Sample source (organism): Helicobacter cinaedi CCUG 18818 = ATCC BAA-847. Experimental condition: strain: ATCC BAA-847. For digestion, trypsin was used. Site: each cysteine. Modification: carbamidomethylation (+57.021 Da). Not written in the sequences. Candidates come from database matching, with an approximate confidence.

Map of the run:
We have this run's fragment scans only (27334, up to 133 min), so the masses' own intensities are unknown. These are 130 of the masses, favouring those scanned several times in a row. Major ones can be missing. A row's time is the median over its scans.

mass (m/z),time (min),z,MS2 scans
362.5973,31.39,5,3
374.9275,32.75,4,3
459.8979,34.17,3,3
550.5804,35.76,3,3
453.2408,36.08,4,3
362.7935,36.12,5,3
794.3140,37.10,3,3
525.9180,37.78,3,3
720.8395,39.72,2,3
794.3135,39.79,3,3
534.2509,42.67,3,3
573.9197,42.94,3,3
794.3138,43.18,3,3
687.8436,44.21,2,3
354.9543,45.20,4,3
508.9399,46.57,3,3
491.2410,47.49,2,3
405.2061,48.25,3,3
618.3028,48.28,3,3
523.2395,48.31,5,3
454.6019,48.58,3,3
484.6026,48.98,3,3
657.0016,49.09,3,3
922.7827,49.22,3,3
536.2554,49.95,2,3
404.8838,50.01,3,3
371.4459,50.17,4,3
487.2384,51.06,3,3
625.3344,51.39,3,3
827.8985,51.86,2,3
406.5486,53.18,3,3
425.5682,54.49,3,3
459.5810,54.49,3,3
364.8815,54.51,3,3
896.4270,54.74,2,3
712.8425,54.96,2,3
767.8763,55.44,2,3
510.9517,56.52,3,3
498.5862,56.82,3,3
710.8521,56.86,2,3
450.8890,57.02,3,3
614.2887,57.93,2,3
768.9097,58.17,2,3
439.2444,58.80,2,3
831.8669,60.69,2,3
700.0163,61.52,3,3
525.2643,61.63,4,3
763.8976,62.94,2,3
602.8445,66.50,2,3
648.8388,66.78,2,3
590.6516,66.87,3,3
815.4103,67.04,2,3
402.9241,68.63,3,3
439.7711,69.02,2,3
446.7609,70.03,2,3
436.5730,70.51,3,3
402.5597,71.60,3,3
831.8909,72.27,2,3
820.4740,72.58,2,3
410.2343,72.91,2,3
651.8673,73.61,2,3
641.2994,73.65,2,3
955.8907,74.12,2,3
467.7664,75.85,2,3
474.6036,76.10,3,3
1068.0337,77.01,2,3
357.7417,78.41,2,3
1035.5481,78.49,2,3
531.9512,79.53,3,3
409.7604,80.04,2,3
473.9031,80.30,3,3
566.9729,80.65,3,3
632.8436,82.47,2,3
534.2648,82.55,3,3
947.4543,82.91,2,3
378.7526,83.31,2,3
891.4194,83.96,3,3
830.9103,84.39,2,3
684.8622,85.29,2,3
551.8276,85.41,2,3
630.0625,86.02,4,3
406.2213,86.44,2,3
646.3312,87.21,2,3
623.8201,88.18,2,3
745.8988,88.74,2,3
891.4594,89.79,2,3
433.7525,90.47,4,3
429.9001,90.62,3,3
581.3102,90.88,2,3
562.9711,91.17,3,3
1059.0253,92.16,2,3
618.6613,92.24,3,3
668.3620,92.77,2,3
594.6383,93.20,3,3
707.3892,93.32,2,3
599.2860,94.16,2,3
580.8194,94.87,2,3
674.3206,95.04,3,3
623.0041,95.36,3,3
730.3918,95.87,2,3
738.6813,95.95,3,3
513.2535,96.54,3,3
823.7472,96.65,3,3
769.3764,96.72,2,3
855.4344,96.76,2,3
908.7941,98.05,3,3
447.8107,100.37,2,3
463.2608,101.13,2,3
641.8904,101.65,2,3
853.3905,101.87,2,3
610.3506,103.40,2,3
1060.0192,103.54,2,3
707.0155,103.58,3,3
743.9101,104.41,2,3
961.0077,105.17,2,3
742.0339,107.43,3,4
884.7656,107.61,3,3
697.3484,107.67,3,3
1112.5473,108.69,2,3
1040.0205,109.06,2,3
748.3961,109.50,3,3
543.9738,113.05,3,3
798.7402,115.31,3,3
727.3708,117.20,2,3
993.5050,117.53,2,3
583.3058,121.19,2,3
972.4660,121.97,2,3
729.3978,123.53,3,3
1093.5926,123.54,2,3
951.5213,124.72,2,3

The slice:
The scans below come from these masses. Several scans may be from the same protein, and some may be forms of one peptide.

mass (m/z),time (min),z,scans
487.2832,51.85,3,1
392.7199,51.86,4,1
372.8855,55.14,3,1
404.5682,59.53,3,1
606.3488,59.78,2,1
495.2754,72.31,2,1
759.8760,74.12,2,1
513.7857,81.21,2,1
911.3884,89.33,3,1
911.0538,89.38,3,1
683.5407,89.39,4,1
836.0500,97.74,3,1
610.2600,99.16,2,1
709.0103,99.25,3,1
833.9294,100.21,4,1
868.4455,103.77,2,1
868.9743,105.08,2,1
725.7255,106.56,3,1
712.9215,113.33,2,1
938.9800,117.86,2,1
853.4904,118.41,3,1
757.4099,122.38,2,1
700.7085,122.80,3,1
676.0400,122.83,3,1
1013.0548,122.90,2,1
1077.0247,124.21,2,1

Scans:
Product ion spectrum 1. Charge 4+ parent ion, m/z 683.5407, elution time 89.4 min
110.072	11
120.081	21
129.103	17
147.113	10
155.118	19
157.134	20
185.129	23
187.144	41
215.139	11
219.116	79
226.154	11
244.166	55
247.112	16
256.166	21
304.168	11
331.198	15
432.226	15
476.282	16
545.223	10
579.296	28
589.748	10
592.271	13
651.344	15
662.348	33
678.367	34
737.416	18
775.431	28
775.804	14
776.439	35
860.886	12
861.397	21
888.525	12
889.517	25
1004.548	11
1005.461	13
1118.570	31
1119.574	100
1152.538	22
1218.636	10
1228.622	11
Candidates, best first:
* EMHDN[Deamidated]GAHTLAENEEDCVVFGMPK, medium, 75%
What each peak is: immonium H = 110.072, immonium F = 120.081, y1-H2O = 129.103, y1 = 147.113, y2-H2O = 226.154, y2 = 244.166, int VFG = 304.168, y4 = 432.226, b10-H2O++ = 545.223, y5 = 579.296, b11++ = 589.748, y6 = 678.367, y15-NH3++ = 860.886

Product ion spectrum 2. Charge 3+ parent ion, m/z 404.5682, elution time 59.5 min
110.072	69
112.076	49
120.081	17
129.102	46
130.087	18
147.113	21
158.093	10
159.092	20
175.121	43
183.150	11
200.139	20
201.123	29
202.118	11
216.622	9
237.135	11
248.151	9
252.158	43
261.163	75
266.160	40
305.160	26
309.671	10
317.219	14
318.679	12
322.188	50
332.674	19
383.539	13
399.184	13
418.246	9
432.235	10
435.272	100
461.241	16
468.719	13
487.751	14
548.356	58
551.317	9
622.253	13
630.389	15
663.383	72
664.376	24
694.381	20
Candidates, best first:
* HKPSVDILFR, high, 99%
What each peak is: immonium H = 110.072, immonium F = 120.081, y1-NH3 = 158.093, y1 = 175.121, b4-H2O++ = 216.622, b2-H2O = 248.151, b2 = 266.160, y2-NH3 = 305.160, y2 = 322.188, b6++ = 332.674, y3-NH3 = 418.246, b4-H2O = 432.235, y3 = 435.272, y4 = 548.356, y5 = 663.383

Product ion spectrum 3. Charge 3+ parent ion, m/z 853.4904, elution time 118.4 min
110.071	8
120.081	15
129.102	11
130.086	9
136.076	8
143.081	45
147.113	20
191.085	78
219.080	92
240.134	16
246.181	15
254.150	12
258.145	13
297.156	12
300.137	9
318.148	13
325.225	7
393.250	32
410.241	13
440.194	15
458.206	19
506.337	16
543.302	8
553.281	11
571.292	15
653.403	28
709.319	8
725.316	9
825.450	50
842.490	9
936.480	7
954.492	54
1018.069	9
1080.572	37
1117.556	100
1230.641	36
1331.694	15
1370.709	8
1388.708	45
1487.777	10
Candidates, best first:
* LPAQLPPIAVVQHIPPTFGSSFIK at M+1, low, 60%
What each peak is: immonium H = 110.071, immonium F = 120.081, y1-H2O = 129.102, y1-NH3 = 130.086, y1 = 147.113, b4 = 410.241, y19++ = 1018.069, y10 = 1080.572

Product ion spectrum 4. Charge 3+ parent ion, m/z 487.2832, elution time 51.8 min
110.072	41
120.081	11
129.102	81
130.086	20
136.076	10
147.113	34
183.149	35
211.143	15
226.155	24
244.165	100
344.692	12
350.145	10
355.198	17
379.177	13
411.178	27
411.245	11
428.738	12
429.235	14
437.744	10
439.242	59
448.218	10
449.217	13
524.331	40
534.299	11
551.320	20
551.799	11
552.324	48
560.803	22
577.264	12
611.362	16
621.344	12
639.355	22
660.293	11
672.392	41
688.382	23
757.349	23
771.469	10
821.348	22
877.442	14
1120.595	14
Candidates, best first: no peptide assigned
Seems to contain ions of: RPAGGISPM[Oxidation]EWDK, charge 3, m/z 487.24; its peaks: y1 = 147.113, b5 = 439.242, y3 = 448.218, b6 = 552.324, y4 = 577.264, b7 = 639.355, y6 = 821.348

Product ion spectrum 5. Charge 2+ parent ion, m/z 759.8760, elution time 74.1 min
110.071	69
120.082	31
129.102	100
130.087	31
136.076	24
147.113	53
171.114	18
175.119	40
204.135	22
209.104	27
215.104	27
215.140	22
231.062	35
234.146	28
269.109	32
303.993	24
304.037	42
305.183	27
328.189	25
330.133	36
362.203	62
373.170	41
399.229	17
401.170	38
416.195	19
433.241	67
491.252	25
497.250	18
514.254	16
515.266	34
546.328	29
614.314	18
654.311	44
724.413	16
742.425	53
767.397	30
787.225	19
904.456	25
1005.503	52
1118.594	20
Candidates, best first: no confident match

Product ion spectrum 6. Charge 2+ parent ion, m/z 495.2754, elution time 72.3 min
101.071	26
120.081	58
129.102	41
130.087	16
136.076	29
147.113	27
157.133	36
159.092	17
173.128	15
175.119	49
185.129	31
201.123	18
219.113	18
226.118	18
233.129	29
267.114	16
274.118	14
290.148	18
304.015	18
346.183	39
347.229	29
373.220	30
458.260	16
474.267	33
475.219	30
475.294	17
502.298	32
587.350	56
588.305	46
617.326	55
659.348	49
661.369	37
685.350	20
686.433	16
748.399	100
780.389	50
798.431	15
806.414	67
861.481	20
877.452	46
Candidates, best first:
* GALSWQSIK, high, 99%
What each peak is: a2 = 101.071, y1-H2O = 129.102, y1-NH3 = 130.087, y1 = 147.113, immonium W = 159.092, y3 = 347.229, y4-NH3 = 458.260, y5 = 661.369, y6 = 748.399, y7 = 861.481
Probable co-eluting peptide: NKEIEALVITPTR, charge 3, m/z 495.29; its peaks: y1 = 175.119, y3 = 373.220, y4 = 474.267, y5 = 587.350, b6 = 685.350, b7 = 798.431

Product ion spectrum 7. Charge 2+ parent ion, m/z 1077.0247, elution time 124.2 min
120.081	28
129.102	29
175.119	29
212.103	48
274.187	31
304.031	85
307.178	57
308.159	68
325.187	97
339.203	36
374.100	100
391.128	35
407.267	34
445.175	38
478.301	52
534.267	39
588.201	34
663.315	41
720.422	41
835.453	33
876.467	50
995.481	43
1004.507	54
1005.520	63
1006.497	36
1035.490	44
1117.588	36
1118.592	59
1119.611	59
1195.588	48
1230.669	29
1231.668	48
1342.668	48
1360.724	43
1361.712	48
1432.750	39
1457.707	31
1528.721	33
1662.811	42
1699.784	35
Candidates, best first:
* NPLQGNADFSLCDLEAFLK at M+1, high, 99%
What each peak is: immonium F = 120.081, y1-H2O = 129.102, b2 = 212.103, b3-H2O = 307.178, b3-NH3 = 308.159, b3 = 325.187, int PLQ = 339.203, y3 = 407.267, y4 = 478.301, y11-NH3++ = 663.315, y6 = 720.422, y7 = 835.453, y8 = 995.481, y10 = 1195.588, y11 = 1342.668, y12 = 1457.707, y13 = 1528.721, y15 = 1699.784

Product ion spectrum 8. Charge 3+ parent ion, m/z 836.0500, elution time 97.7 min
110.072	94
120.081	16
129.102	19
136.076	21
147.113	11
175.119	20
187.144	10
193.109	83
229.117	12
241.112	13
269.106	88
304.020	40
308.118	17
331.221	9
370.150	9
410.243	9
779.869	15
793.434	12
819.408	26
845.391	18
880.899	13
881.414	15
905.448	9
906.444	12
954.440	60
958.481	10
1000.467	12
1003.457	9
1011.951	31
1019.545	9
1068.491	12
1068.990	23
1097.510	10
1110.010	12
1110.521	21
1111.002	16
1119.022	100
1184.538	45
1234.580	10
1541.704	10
Candidates, best first:
* HMTIDFAMGSYYANSLNEERR at M+1, high, 99%
What each peak is: immonium H = 110.072, immonium F = 120.081, immonium Y = 136.076, y1 = 175.119, int ID = 229.117, a2 = 241.112, b2 = 269.106, y2 = 331.221, b3 = 370.150, y13++ = 779.869, y14++ = 845.391, y15++ = 880.899, y16++ = 954.440, y8-NH3 = 1000.467, y17-NH3++ = 1003.457, y17++ = 1011.951, y18++ = 1068.491, y18++ 13C = 1068.990, y19-H2O++ = 1110.010, y19-NH3++ = 1110.521, y19++ = 1119.022, y20++ = 1184.538, y10-NH3 = 1234.580, y13-NH3 = 1541.704

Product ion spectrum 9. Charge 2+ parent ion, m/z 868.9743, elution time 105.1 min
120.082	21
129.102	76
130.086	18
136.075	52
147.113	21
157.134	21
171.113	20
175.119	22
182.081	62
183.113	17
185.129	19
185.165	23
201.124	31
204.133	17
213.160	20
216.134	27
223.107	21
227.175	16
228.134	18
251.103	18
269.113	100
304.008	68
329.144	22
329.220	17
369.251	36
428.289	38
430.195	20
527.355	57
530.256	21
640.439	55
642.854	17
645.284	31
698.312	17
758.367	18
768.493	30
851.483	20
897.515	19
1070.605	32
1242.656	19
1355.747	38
Candidates, best first:
* SKLVVIGASTGGVDALSY, high, 99%
What each peak is: immonium Y = 136.075, int AL-CO = 157.134, int IG = 171.113, y1 = 182.081, int LS-H2O = 183.113, int AL = 185.129, int LV-CO = 185.165, int LS = 201.124, int LV = 213.160, b2 = 216.134, y2-H2O = 251.103, y2 = 269.113, int GGVD = 329.144, b3 = 329.220, int VVIG = 369.251, b4 = 428.289, b5 = 527.355, b6 = 640.439, b14++ = 642.854, b8 = 768.493, b12 = 1070.605, b15 = 1355.747

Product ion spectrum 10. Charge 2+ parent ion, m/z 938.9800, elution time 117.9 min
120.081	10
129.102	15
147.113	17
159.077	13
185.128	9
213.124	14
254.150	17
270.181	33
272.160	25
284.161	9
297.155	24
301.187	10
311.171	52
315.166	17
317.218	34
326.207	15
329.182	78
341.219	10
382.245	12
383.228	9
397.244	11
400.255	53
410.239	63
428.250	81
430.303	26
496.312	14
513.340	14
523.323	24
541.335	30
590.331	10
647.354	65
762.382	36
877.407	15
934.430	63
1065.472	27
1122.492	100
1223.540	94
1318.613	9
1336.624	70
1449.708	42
Candidates, best first:
* SALGVILTGMGDDGCIGLK, high, 99%
What each peak is: y1-H2O = 129.102, y1 = 147.113, b2 = 159.077, int AL = 185.128, b3-H2O = 254.150, int LGV = 270.181, b3 = 272.160, a4 = 301.187, b4-H2O = 311.171, y3 = 317.218, b4 = 329.182, int ALGV = 341.219, a5 = 400.255, b5-H2O = 410.239, b5 = 428.250, y4 = 430.303, a6 = 513.340, b6-H2O = 523.323, b6 = 541.335, y5 = 590.331, y6 = 647.354, y7 = 762.382, y8 = 877.407, y9 = 934.430, y10 = 1065.472, y11 = 1122.492, y12 = 1223.540, y13-H2O = 1318.613, y13 = 1336.624, y14 = 1449.708

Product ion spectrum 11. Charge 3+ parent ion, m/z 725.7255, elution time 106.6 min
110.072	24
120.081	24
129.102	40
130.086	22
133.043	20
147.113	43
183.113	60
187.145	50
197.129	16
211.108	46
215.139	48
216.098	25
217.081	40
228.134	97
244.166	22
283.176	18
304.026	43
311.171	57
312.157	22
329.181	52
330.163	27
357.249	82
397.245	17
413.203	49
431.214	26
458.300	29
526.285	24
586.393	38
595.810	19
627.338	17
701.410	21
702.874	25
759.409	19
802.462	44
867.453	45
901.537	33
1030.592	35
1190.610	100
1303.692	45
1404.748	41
Candidates, best first:
* LNTLSELTICEVTDKTPLK, high, 99%
What each peak is: y1-H2O = 129.102, y1-NH3 = 130.086, immonium C(cam) = 133.043, y1 = 147.113, int TL-CO = 187.145, int TL-H2O = 197.129, b2-NH3 = 211.108, int TL = 215.139, int NT = 216.098, int SE = 217.081, b2 = 228.134, b3-H2O = 311.171, b3-NH3 = 312.157, b3 = 329.181, y3 = 357.249, int TLSE = 431.214, y4 = 458.300, y5 = 586.393, y10++ = 595.810, y6 = 701.410, y12++ = 702.874, y13++ = 759.409, y7 = 802.462, y15++ = 867.453, y8 = 901.537, y10 = 1190.610, y11 = 1303.692, y12 = 1404.748

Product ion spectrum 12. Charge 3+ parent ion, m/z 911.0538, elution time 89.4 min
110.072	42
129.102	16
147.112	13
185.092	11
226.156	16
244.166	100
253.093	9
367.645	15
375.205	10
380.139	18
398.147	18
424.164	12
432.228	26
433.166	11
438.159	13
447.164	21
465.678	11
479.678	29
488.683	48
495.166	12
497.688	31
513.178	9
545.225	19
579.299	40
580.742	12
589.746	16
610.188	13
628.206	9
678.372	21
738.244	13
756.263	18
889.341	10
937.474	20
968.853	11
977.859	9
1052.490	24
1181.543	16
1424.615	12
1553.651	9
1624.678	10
Candidates, best first:
* EMHDN[Deamidated]GAHTLAENEEDCVVFGMPK, high, 99%
What each peak is: immonium H = 110.072, y1-H2O = 129.102, y1 = 147.112, y2-H2O = 226.156, y2 = 244.166, int HD = 253.093, y3 = 375.205, b3-H2O = 380.139, b3 = 398.147, y4 = 432.228, b8-H2O++ = 438.159, b8++ = 447.164, b9-H2O++ = 488.683, b4-H2O = 495.166, b9++ = 497.688, b4 = 513.178, b10-H2O++ = 545.225, y5 = 579.299, b11-H2O++ = 580.742, b11++ = 589.746, b5-H2O = 610.188, b5 = 628.206, y6 = 678.372, b7-H2O = 738.244, b7 = 756.263, b16-NH3++ = 889.341, y8 = 937.474, b17-H2O++ = 968.853, b17++ = 977.859, y9 = 1052.490, y10 = 1181.543, y12 = 1424.615, y13 = 1553.651, y14 = 1624.678

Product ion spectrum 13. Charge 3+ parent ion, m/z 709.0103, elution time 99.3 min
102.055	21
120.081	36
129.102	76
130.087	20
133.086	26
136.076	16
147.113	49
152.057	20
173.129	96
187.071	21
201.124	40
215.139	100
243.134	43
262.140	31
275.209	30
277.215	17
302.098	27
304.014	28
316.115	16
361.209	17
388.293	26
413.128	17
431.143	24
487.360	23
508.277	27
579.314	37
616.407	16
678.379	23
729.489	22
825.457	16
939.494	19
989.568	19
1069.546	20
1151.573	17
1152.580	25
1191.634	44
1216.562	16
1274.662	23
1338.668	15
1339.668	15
Candidates, best first: unidentified

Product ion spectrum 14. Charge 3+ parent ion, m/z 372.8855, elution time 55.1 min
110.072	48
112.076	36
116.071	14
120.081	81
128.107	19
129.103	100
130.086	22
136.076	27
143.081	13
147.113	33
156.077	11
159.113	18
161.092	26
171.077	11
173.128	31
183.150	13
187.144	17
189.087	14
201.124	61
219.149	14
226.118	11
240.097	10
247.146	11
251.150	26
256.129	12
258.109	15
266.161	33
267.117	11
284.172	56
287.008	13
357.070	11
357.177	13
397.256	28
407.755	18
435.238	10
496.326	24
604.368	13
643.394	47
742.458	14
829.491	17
Candidates, best first:
* VTSSVFVIHK, high, 99%
What each peak is: immonium H = 110.072, immonium F = 120.081, y1-H2O = 129.103, y1-NH3 = 130.086, y1 = 147.113, int TS-CO = 161.092, int TS-H2O = 171.077, a2 = 173.128, int TS = 189.087, b2 = 201.124, int VF-CO = 219.149, int VF = 247.146, int IH = 251.150, y2-H2O = 266.161, y2 = 284.172, b4-H2O = 357.177, y3 = 397.256, y4 = 496.326, y5 = 643.394, y6 = 742.458, y7 = 829.491

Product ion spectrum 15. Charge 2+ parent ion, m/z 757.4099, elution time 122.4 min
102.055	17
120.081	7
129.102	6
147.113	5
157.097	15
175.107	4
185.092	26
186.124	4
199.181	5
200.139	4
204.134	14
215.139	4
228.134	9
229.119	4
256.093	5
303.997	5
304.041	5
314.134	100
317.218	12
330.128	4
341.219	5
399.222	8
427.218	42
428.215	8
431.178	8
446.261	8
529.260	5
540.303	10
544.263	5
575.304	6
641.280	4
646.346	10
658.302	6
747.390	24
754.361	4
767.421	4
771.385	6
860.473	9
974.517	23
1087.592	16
Candidates, best first: unidentified

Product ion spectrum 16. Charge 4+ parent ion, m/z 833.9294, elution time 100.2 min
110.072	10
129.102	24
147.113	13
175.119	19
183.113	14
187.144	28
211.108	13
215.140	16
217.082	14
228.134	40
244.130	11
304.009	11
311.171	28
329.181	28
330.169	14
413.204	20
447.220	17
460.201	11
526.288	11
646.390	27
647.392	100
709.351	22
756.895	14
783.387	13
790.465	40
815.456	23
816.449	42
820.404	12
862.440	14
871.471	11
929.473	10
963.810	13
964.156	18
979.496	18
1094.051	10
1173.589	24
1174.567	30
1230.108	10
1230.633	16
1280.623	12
Candidates, best first:
* LNTLSELTICEVTDKTPLKDNHVYVAGGDK at M+2, fairly high, 90%
What each peak is: immonium H = 110.072, y1-H2O = 129.102, y1 = 147.113, b2-NH3 = 211.108, b2 = 228.134, y2-H2O = 244.130, b3-H2O = 311.171, b3 = 329.181, y5 = 447.220, y7 = 709.351, y14++ = 756.895, y22+++ = 820.404, y16++ = 871.471, y26+++ = 963.810, y18++ = 979.496, y21++ = 1173.589, y11 = 1174.567, y22++ = 1230.108, y23++ = 1280.623

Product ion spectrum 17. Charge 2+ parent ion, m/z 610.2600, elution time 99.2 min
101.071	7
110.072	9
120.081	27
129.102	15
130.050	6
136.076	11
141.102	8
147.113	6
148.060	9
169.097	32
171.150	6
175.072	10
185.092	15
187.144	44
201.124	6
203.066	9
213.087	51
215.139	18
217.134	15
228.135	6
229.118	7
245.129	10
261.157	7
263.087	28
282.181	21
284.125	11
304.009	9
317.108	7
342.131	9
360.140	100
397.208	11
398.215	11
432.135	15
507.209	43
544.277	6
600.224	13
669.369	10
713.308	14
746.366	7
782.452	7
Candidates, best first:
* DSNDPAIFPDE, high, 99%
What each peak is: immonium F = 120.081, y1-H2O = 130.050, int PA-CO = 141.102, y1 = 148.060, int PA = 169.097, a2 = 175.072, int DP-CO = 185.092, b2 = 203.066, int DP = 213.087, int FP-CO = 217.134, int FP = 245.129, int IF = 261.157, y2 = 263.087, int PAI = 282.181, int DPA = 284.125, b3 = 317.108, y3-H2O = 342.131, y3 = 360.140, int DPAI = 397.208, b4 = 432.135, y4 = 507.209, b6 = 600.224, b7 = 713.308

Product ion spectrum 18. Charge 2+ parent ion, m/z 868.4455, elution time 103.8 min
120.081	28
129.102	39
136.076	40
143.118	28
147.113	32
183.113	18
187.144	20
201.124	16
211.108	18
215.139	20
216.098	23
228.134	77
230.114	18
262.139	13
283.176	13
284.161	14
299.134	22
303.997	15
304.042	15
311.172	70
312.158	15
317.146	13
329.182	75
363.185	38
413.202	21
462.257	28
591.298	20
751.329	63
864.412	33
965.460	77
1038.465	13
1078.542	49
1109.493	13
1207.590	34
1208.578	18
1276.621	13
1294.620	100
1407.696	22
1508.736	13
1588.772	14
Compared with scan 11, this peptide measures about 439.28 Da lighter. The peaks in common include scan 11's b2, b3 and y1. Shifted by that mass: that scan's y6 to 262.139 (y2 here), y7 to 363.185 (y3 here), y8 to 462.257 (y4 here), y10 to 751.329 (y6 here), y11 to 864.412 (y7 here).
Candidates, best first:
* LNTLSELTICEVTDK, high, 99%
What each peak is: y1-H2O = 129.102, y1 = 147.113, int LS-H2O = 183.113, int TL-CO = 187.144, int LS = 201.124, b2-NH3 = 211.108, int TL = 215.139, int NT = 216.098, b2 = 228.134, y2 = 262.139, b3-H2O = 311.172, b3-NH3 = 312.158, b3 = 329.182, y3 = 363.185, y4 = 462.257, y5 = 591.298, y6 = 751.329, y7 = 864.412, y8 = 965.460, y9 = 1078.542, y10 = 1207.590, y11 = 1294.620, y12 = 1407.696

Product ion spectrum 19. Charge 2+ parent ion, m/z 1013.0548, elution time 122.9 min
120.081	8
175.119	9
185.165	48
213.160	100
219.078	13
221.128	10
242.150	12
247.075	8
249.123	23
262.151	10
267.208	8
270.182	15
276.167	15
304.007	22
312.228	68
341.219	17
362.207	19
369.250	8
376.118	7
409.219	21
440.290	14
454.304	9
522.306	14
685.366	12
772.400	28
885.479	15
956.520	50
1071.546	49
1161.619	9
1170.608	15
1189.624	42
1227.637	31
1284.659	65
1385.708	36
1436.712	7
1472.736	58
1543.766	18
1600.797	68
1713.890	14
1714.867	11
Candidates, best first:
* LVVIGASTGGVDALSYIFSR, high, 99%
What each peak is: immonium F = 120.081, y1 = 175.119, a2 = 185.165, b2 = 213.160, int IGA = 242.150, y2 = 262.151, int VIG = 270.182, b3 = 312.228, int VIGA = 341.219, int VVIG = 369.250, y3 = 409.219, y4 = 522.306, y5 = 685.366, y6 = 772.400, y7 = 885.479, y8 = 956.520, y9 = 1071.546, y10 = 1170.608, y11 = 1227.637, y12 = 1284.659, y13 = 1385.708, y14 = 1472.736, y15 = 1543.766, y16 = 1600.797, y17 = 1713.890

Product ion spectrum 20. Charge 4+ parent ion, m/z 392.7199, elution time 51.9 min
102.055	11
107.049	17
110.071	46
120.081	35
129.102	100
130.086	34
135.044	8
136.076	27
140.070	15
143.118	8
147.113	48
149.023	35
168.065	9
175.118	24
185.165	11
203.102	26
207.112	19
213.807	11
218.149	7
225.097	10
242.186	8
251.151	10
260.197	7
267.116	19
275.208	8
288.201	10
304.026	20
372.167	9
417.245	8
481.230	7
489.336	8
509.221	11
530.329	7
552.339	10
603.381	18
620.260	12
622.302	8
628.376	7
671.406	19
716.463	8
Candidates, best first:
* TESFHHILNTLKK, high, 99%
What each peak is: immonium E = 102.055, immonium H = 110.071, immonium F = 120.081, y1-H2O = 129.102, y1-NH3 = 130.086, y1 = 147.113, a2 = 203.102, y2 = 275.208, int SFH = 372.167, y4 = 489.336, int SFHH = 509.221, y9++ = 552.339, y5 = 603.381, y6 = 716.463

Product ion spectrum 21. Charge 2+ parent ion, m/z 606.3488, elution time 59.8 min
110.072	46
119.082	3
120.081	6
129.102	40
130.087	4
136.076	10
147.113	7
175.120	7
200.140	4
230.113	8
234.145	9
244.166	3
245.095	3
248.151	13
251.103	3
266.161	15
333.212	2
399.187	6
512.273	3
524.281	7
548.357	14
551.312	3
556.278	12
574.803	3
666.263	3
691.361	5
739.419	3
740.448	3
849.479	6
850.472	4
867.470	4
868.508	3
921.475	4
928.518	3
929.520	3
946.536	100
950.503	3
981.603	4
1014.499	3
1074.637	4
The same neutral mass as scan 2, in a different charge state and at about the same time. Recurring here: scan 2's b2, y1 and y4.
Candidates, best first:
* HKPSVDILFR, high, 99%
What each peak is: immonium H = 110.072, immonium F = 120.081, y1 = 175.120, b2-H2O = 248.151, b2 = 266.161, int PSVD = 399.187, int PSVDI = 512.273, y4 = 548.357, y7 = 849.479, y8-H2O = 928.518, y8-NH3 = 929.520, y8 = 946.536, y9 = 1074.637

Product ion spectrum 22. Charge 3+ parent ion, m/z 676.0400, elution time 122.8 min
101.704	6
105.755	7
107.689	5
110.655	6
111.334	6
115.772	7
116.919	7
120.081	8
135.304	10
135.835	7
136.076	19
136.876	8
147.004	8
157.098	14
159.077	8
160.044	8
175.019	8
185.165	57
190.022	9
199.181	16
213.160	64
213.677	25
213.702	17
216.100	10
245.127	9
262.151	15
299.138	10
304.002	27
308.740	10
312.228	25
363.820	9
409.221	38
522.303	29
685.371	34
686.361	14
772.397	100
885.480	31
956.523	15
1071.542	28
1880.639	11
Candidates, best first:
* LVVIGASTGGVDALSYIFSR at M+1, high, 99%
What each peak is: immonium F = 120.081, immonium Y = 136.076, int GV = 157.098, int AS = 159.077, a2 = 185.165, b2 = 213.160, y2-NH3 = 245.127, y2 = 262.151, b3 = 312.228, y3 = 409.221, y4 = 522.303, y5 = 685.371, y6 = 772.397, y7 = 885.480, y8 = 956.523, y9 = 1071.542

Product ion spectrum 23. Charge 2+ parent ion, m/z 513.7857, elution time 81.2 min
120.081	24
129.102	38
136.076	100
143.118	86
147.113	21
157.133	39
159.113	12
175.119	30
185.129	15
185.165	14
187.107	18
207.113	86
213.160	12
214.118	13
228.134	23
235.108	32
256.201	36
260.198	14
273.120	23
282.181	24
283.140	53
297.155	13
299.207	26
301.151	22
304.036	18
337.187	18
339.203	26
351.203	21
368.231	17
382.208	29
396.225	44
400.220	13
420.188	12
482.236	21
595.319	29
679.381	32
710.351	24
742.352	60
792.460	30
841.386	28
Candidates, best first:
* AYLSNAFLK, high, 98%
What each peak is: immonium F = 120.081, y1-H2O = 129.102, immonium Y = 136.076, y1 = 147.113, a2 = 207.113, b2 = 235.108, y2 = 260.198, int SNA = 273.120, int SNAF = 420.188, y6 = 679.381, y7 = 792.460

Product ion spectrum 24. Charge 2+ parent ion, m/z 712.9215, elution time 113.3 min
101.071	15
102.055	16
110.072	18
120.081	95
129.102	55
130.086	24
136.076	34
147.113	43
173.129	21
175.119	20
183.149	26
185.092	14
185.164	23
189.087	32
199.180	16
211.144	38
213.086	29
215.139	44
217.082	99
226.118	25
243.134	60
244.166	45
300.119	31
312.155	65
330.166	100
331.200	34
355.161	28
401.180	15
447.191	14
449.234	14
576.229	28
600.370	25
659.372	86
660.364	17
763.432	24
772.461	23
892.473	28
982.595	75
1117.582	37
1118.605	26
Candidates, best first:
* LESLPLLPLSTNK, high, 99%
What each peak is: immonium E = 102.055, y1-H2O = 129.102, y1-NH3 = 130.086, y1 = 147.113, a2 = 215.139, b2 = 243.134, b3-H2O = 312.155, b3 = 330.166, y4 = 449.234, y6 = 659.372, y7 = 772.461, y9 = 982.595

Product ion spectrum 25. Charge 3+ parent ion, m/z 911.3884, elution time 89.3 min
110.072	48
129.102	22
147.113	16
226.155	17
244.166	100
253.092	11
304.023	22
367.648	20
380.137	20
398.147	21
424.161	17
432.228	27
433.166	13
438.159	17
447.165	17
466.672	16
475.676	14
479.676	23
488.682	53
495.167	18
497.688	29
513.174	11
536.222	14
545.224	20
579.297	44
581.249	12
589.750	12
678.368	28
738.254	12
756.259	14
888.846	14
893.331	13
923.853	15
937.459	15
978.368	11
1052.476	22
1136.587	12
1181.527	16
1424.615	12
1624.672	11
Candidates, best first:
* EMHDN[Deamidated]GAHTLAENEEDCVVFGMPK at M+1, fairly high, 90%
What each peak is: immonium H = 110.072, y1-H2O = 129.102, y1 = 147.113, y2-H2O = 226.155, y2 = 244.166, int HD = 253.092, b3-H2O = 380.137, b3 = 398.147, y4 = 432.228, b8-H2O++ = 438.159, b8++ = 447.165, b9-H2O++ = 488.682, b4-H2O = 495.167, b9++ = 497.688, b4 = 513.174, b10-H2O++ = 545.224, y5 = 579.297, b11++ = 589.750, y6 = 678.368, b7-H2O = 738.254, b7 = 756.259, b16-H2O++ = 888.846, b8 = 893.331, y8 = 937.459, y9 = 1052.476, y10 = 1181.527, y12 = 1424.615, y14 = 1624.672

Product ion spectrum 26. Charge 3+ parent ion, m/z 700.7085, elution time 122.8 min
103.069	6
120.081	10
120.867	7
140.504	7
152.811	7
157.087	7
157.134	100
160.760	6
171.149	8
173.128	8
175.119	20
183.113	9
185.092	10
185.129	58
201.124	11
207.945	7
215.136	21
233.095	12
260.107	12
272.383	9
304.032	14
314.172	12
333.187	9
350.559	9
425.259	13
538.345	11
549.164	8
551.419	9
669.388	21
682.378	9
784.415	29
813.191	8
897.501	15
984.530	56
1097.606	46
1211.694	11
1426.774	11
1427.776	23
Candidates, best first:
* AIEMGAVSEILSLDMIIHR at M+2, high, 99%
What each peak is: a2 = 157.134, int LS-CO = 173.128, y1 = 175.119, int LS-H2O = 183.113, b2 = 185.129, int LS = 201.124, int MGA = 260.107, b3 = 314.172, y3 = 425.259, y4 = 538.345, y5 = 669.388, y6 = 784.415, y7 = 897.501, y8 = 984.530, y9 = 1097.606, y12 = 1426.774, y12 13C = 1427.776

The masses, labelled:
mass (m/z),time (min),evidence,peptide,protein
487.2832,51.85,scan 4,unlabelled,-
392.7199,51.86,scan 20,TESFHHILNTLKK,ksgA
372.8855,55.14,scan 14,VTSSVFVIHK,ksgA
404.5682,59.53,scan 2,HKPSVDILFR,cheB
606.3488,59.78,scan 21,HKPSVDILFR,cheB
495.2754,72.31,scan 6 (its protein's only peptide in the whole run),GALSWQSIK,nuoA (rests on one peptide)
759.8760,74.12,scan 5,unlabelled,-
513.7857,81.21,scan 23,AYLSNAFLK,Chorismate binding enzyme (A0AAI8QGL0)
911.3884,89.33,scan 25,EMHDN[Deamidated]GAHTLAENEEDCVVFGMPK at M+1,cheB
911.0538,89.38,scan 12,EMHDN[Deamidated]GAHTLAENEEDCVVFGMPK,cheB
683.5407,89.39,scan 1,EMHDN[Deamidated]GAHTLAENEEDCVVFGMPK (uncertain),"cheB, if the peptide is right"
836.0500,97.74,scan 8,HMTIDFAMGSYYANSLNEERR at M+1,cheB
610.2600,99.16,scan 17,DSNDPAIFPDE,cheB
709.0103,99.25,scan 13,unlabelled,-
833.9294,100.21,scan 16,LNTLSELTICEVTDKTPLKDNHVYVAGGDK at M+2,cheB
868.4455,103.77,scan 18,LNTLSELTICEVTDK,cheB
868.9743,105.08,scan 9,SKLVVIGASTGGVDALSY,cheB
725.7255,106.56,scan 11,LNTLSELTICEVTDKTPLK,cheB
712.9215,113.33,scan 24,LESLPLLPLSTNK,Chorismate binding enzyme (A0AAI8QGL0)
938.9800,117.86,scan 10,SALGVILTGMGDDGCIGLK,cheB
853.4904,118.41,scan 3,LPAQLPPIAVVQHIPPTFGSSFIK at M+1 (uncertain),"cheB, if the peptide is right"
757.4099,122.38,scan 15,unlabelled,-
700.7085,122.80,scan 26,AIEMGAVSEILSLDMIIHR at M+2,cheB
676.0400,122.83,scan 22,LVVIGASTGGVDALSYIFSR at M+1,cheB
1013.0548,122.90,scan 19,LVVIGASTGGVDALSYIFSR,cheB
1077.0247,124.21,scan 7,NPLQGNADFSLCDLEAFLK at M+1,ksgA

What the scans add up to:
- Scans 2, 8, 9, 10, 11, 12, 16, 17, 18, 19, 21, 22, 25 and 26: 11 peptides of protein-glutamate methylesterase (cheB, A0AAI8QH27). These scans cover residues 24-45, 71-121, 125-134, 143-185, 187-205 and 220-230 of its 230 residues. Scans 1 and 3 may belong here too.
- Scans 7, 14 and 20: 3 peptides of Ribosomal RNA small subunit methyltransferase A (ksgA, A0AAI8MPT7). These scans cover residues 183-211 and 254-266 of its 296 residues.
- Scans 23 and 24: 2 peptides of Chorismate binding enzyme (HCBAA847_0618, A0AAI8QGL0). These scans cover residues 159-167 and 491-503 of its 624 residues.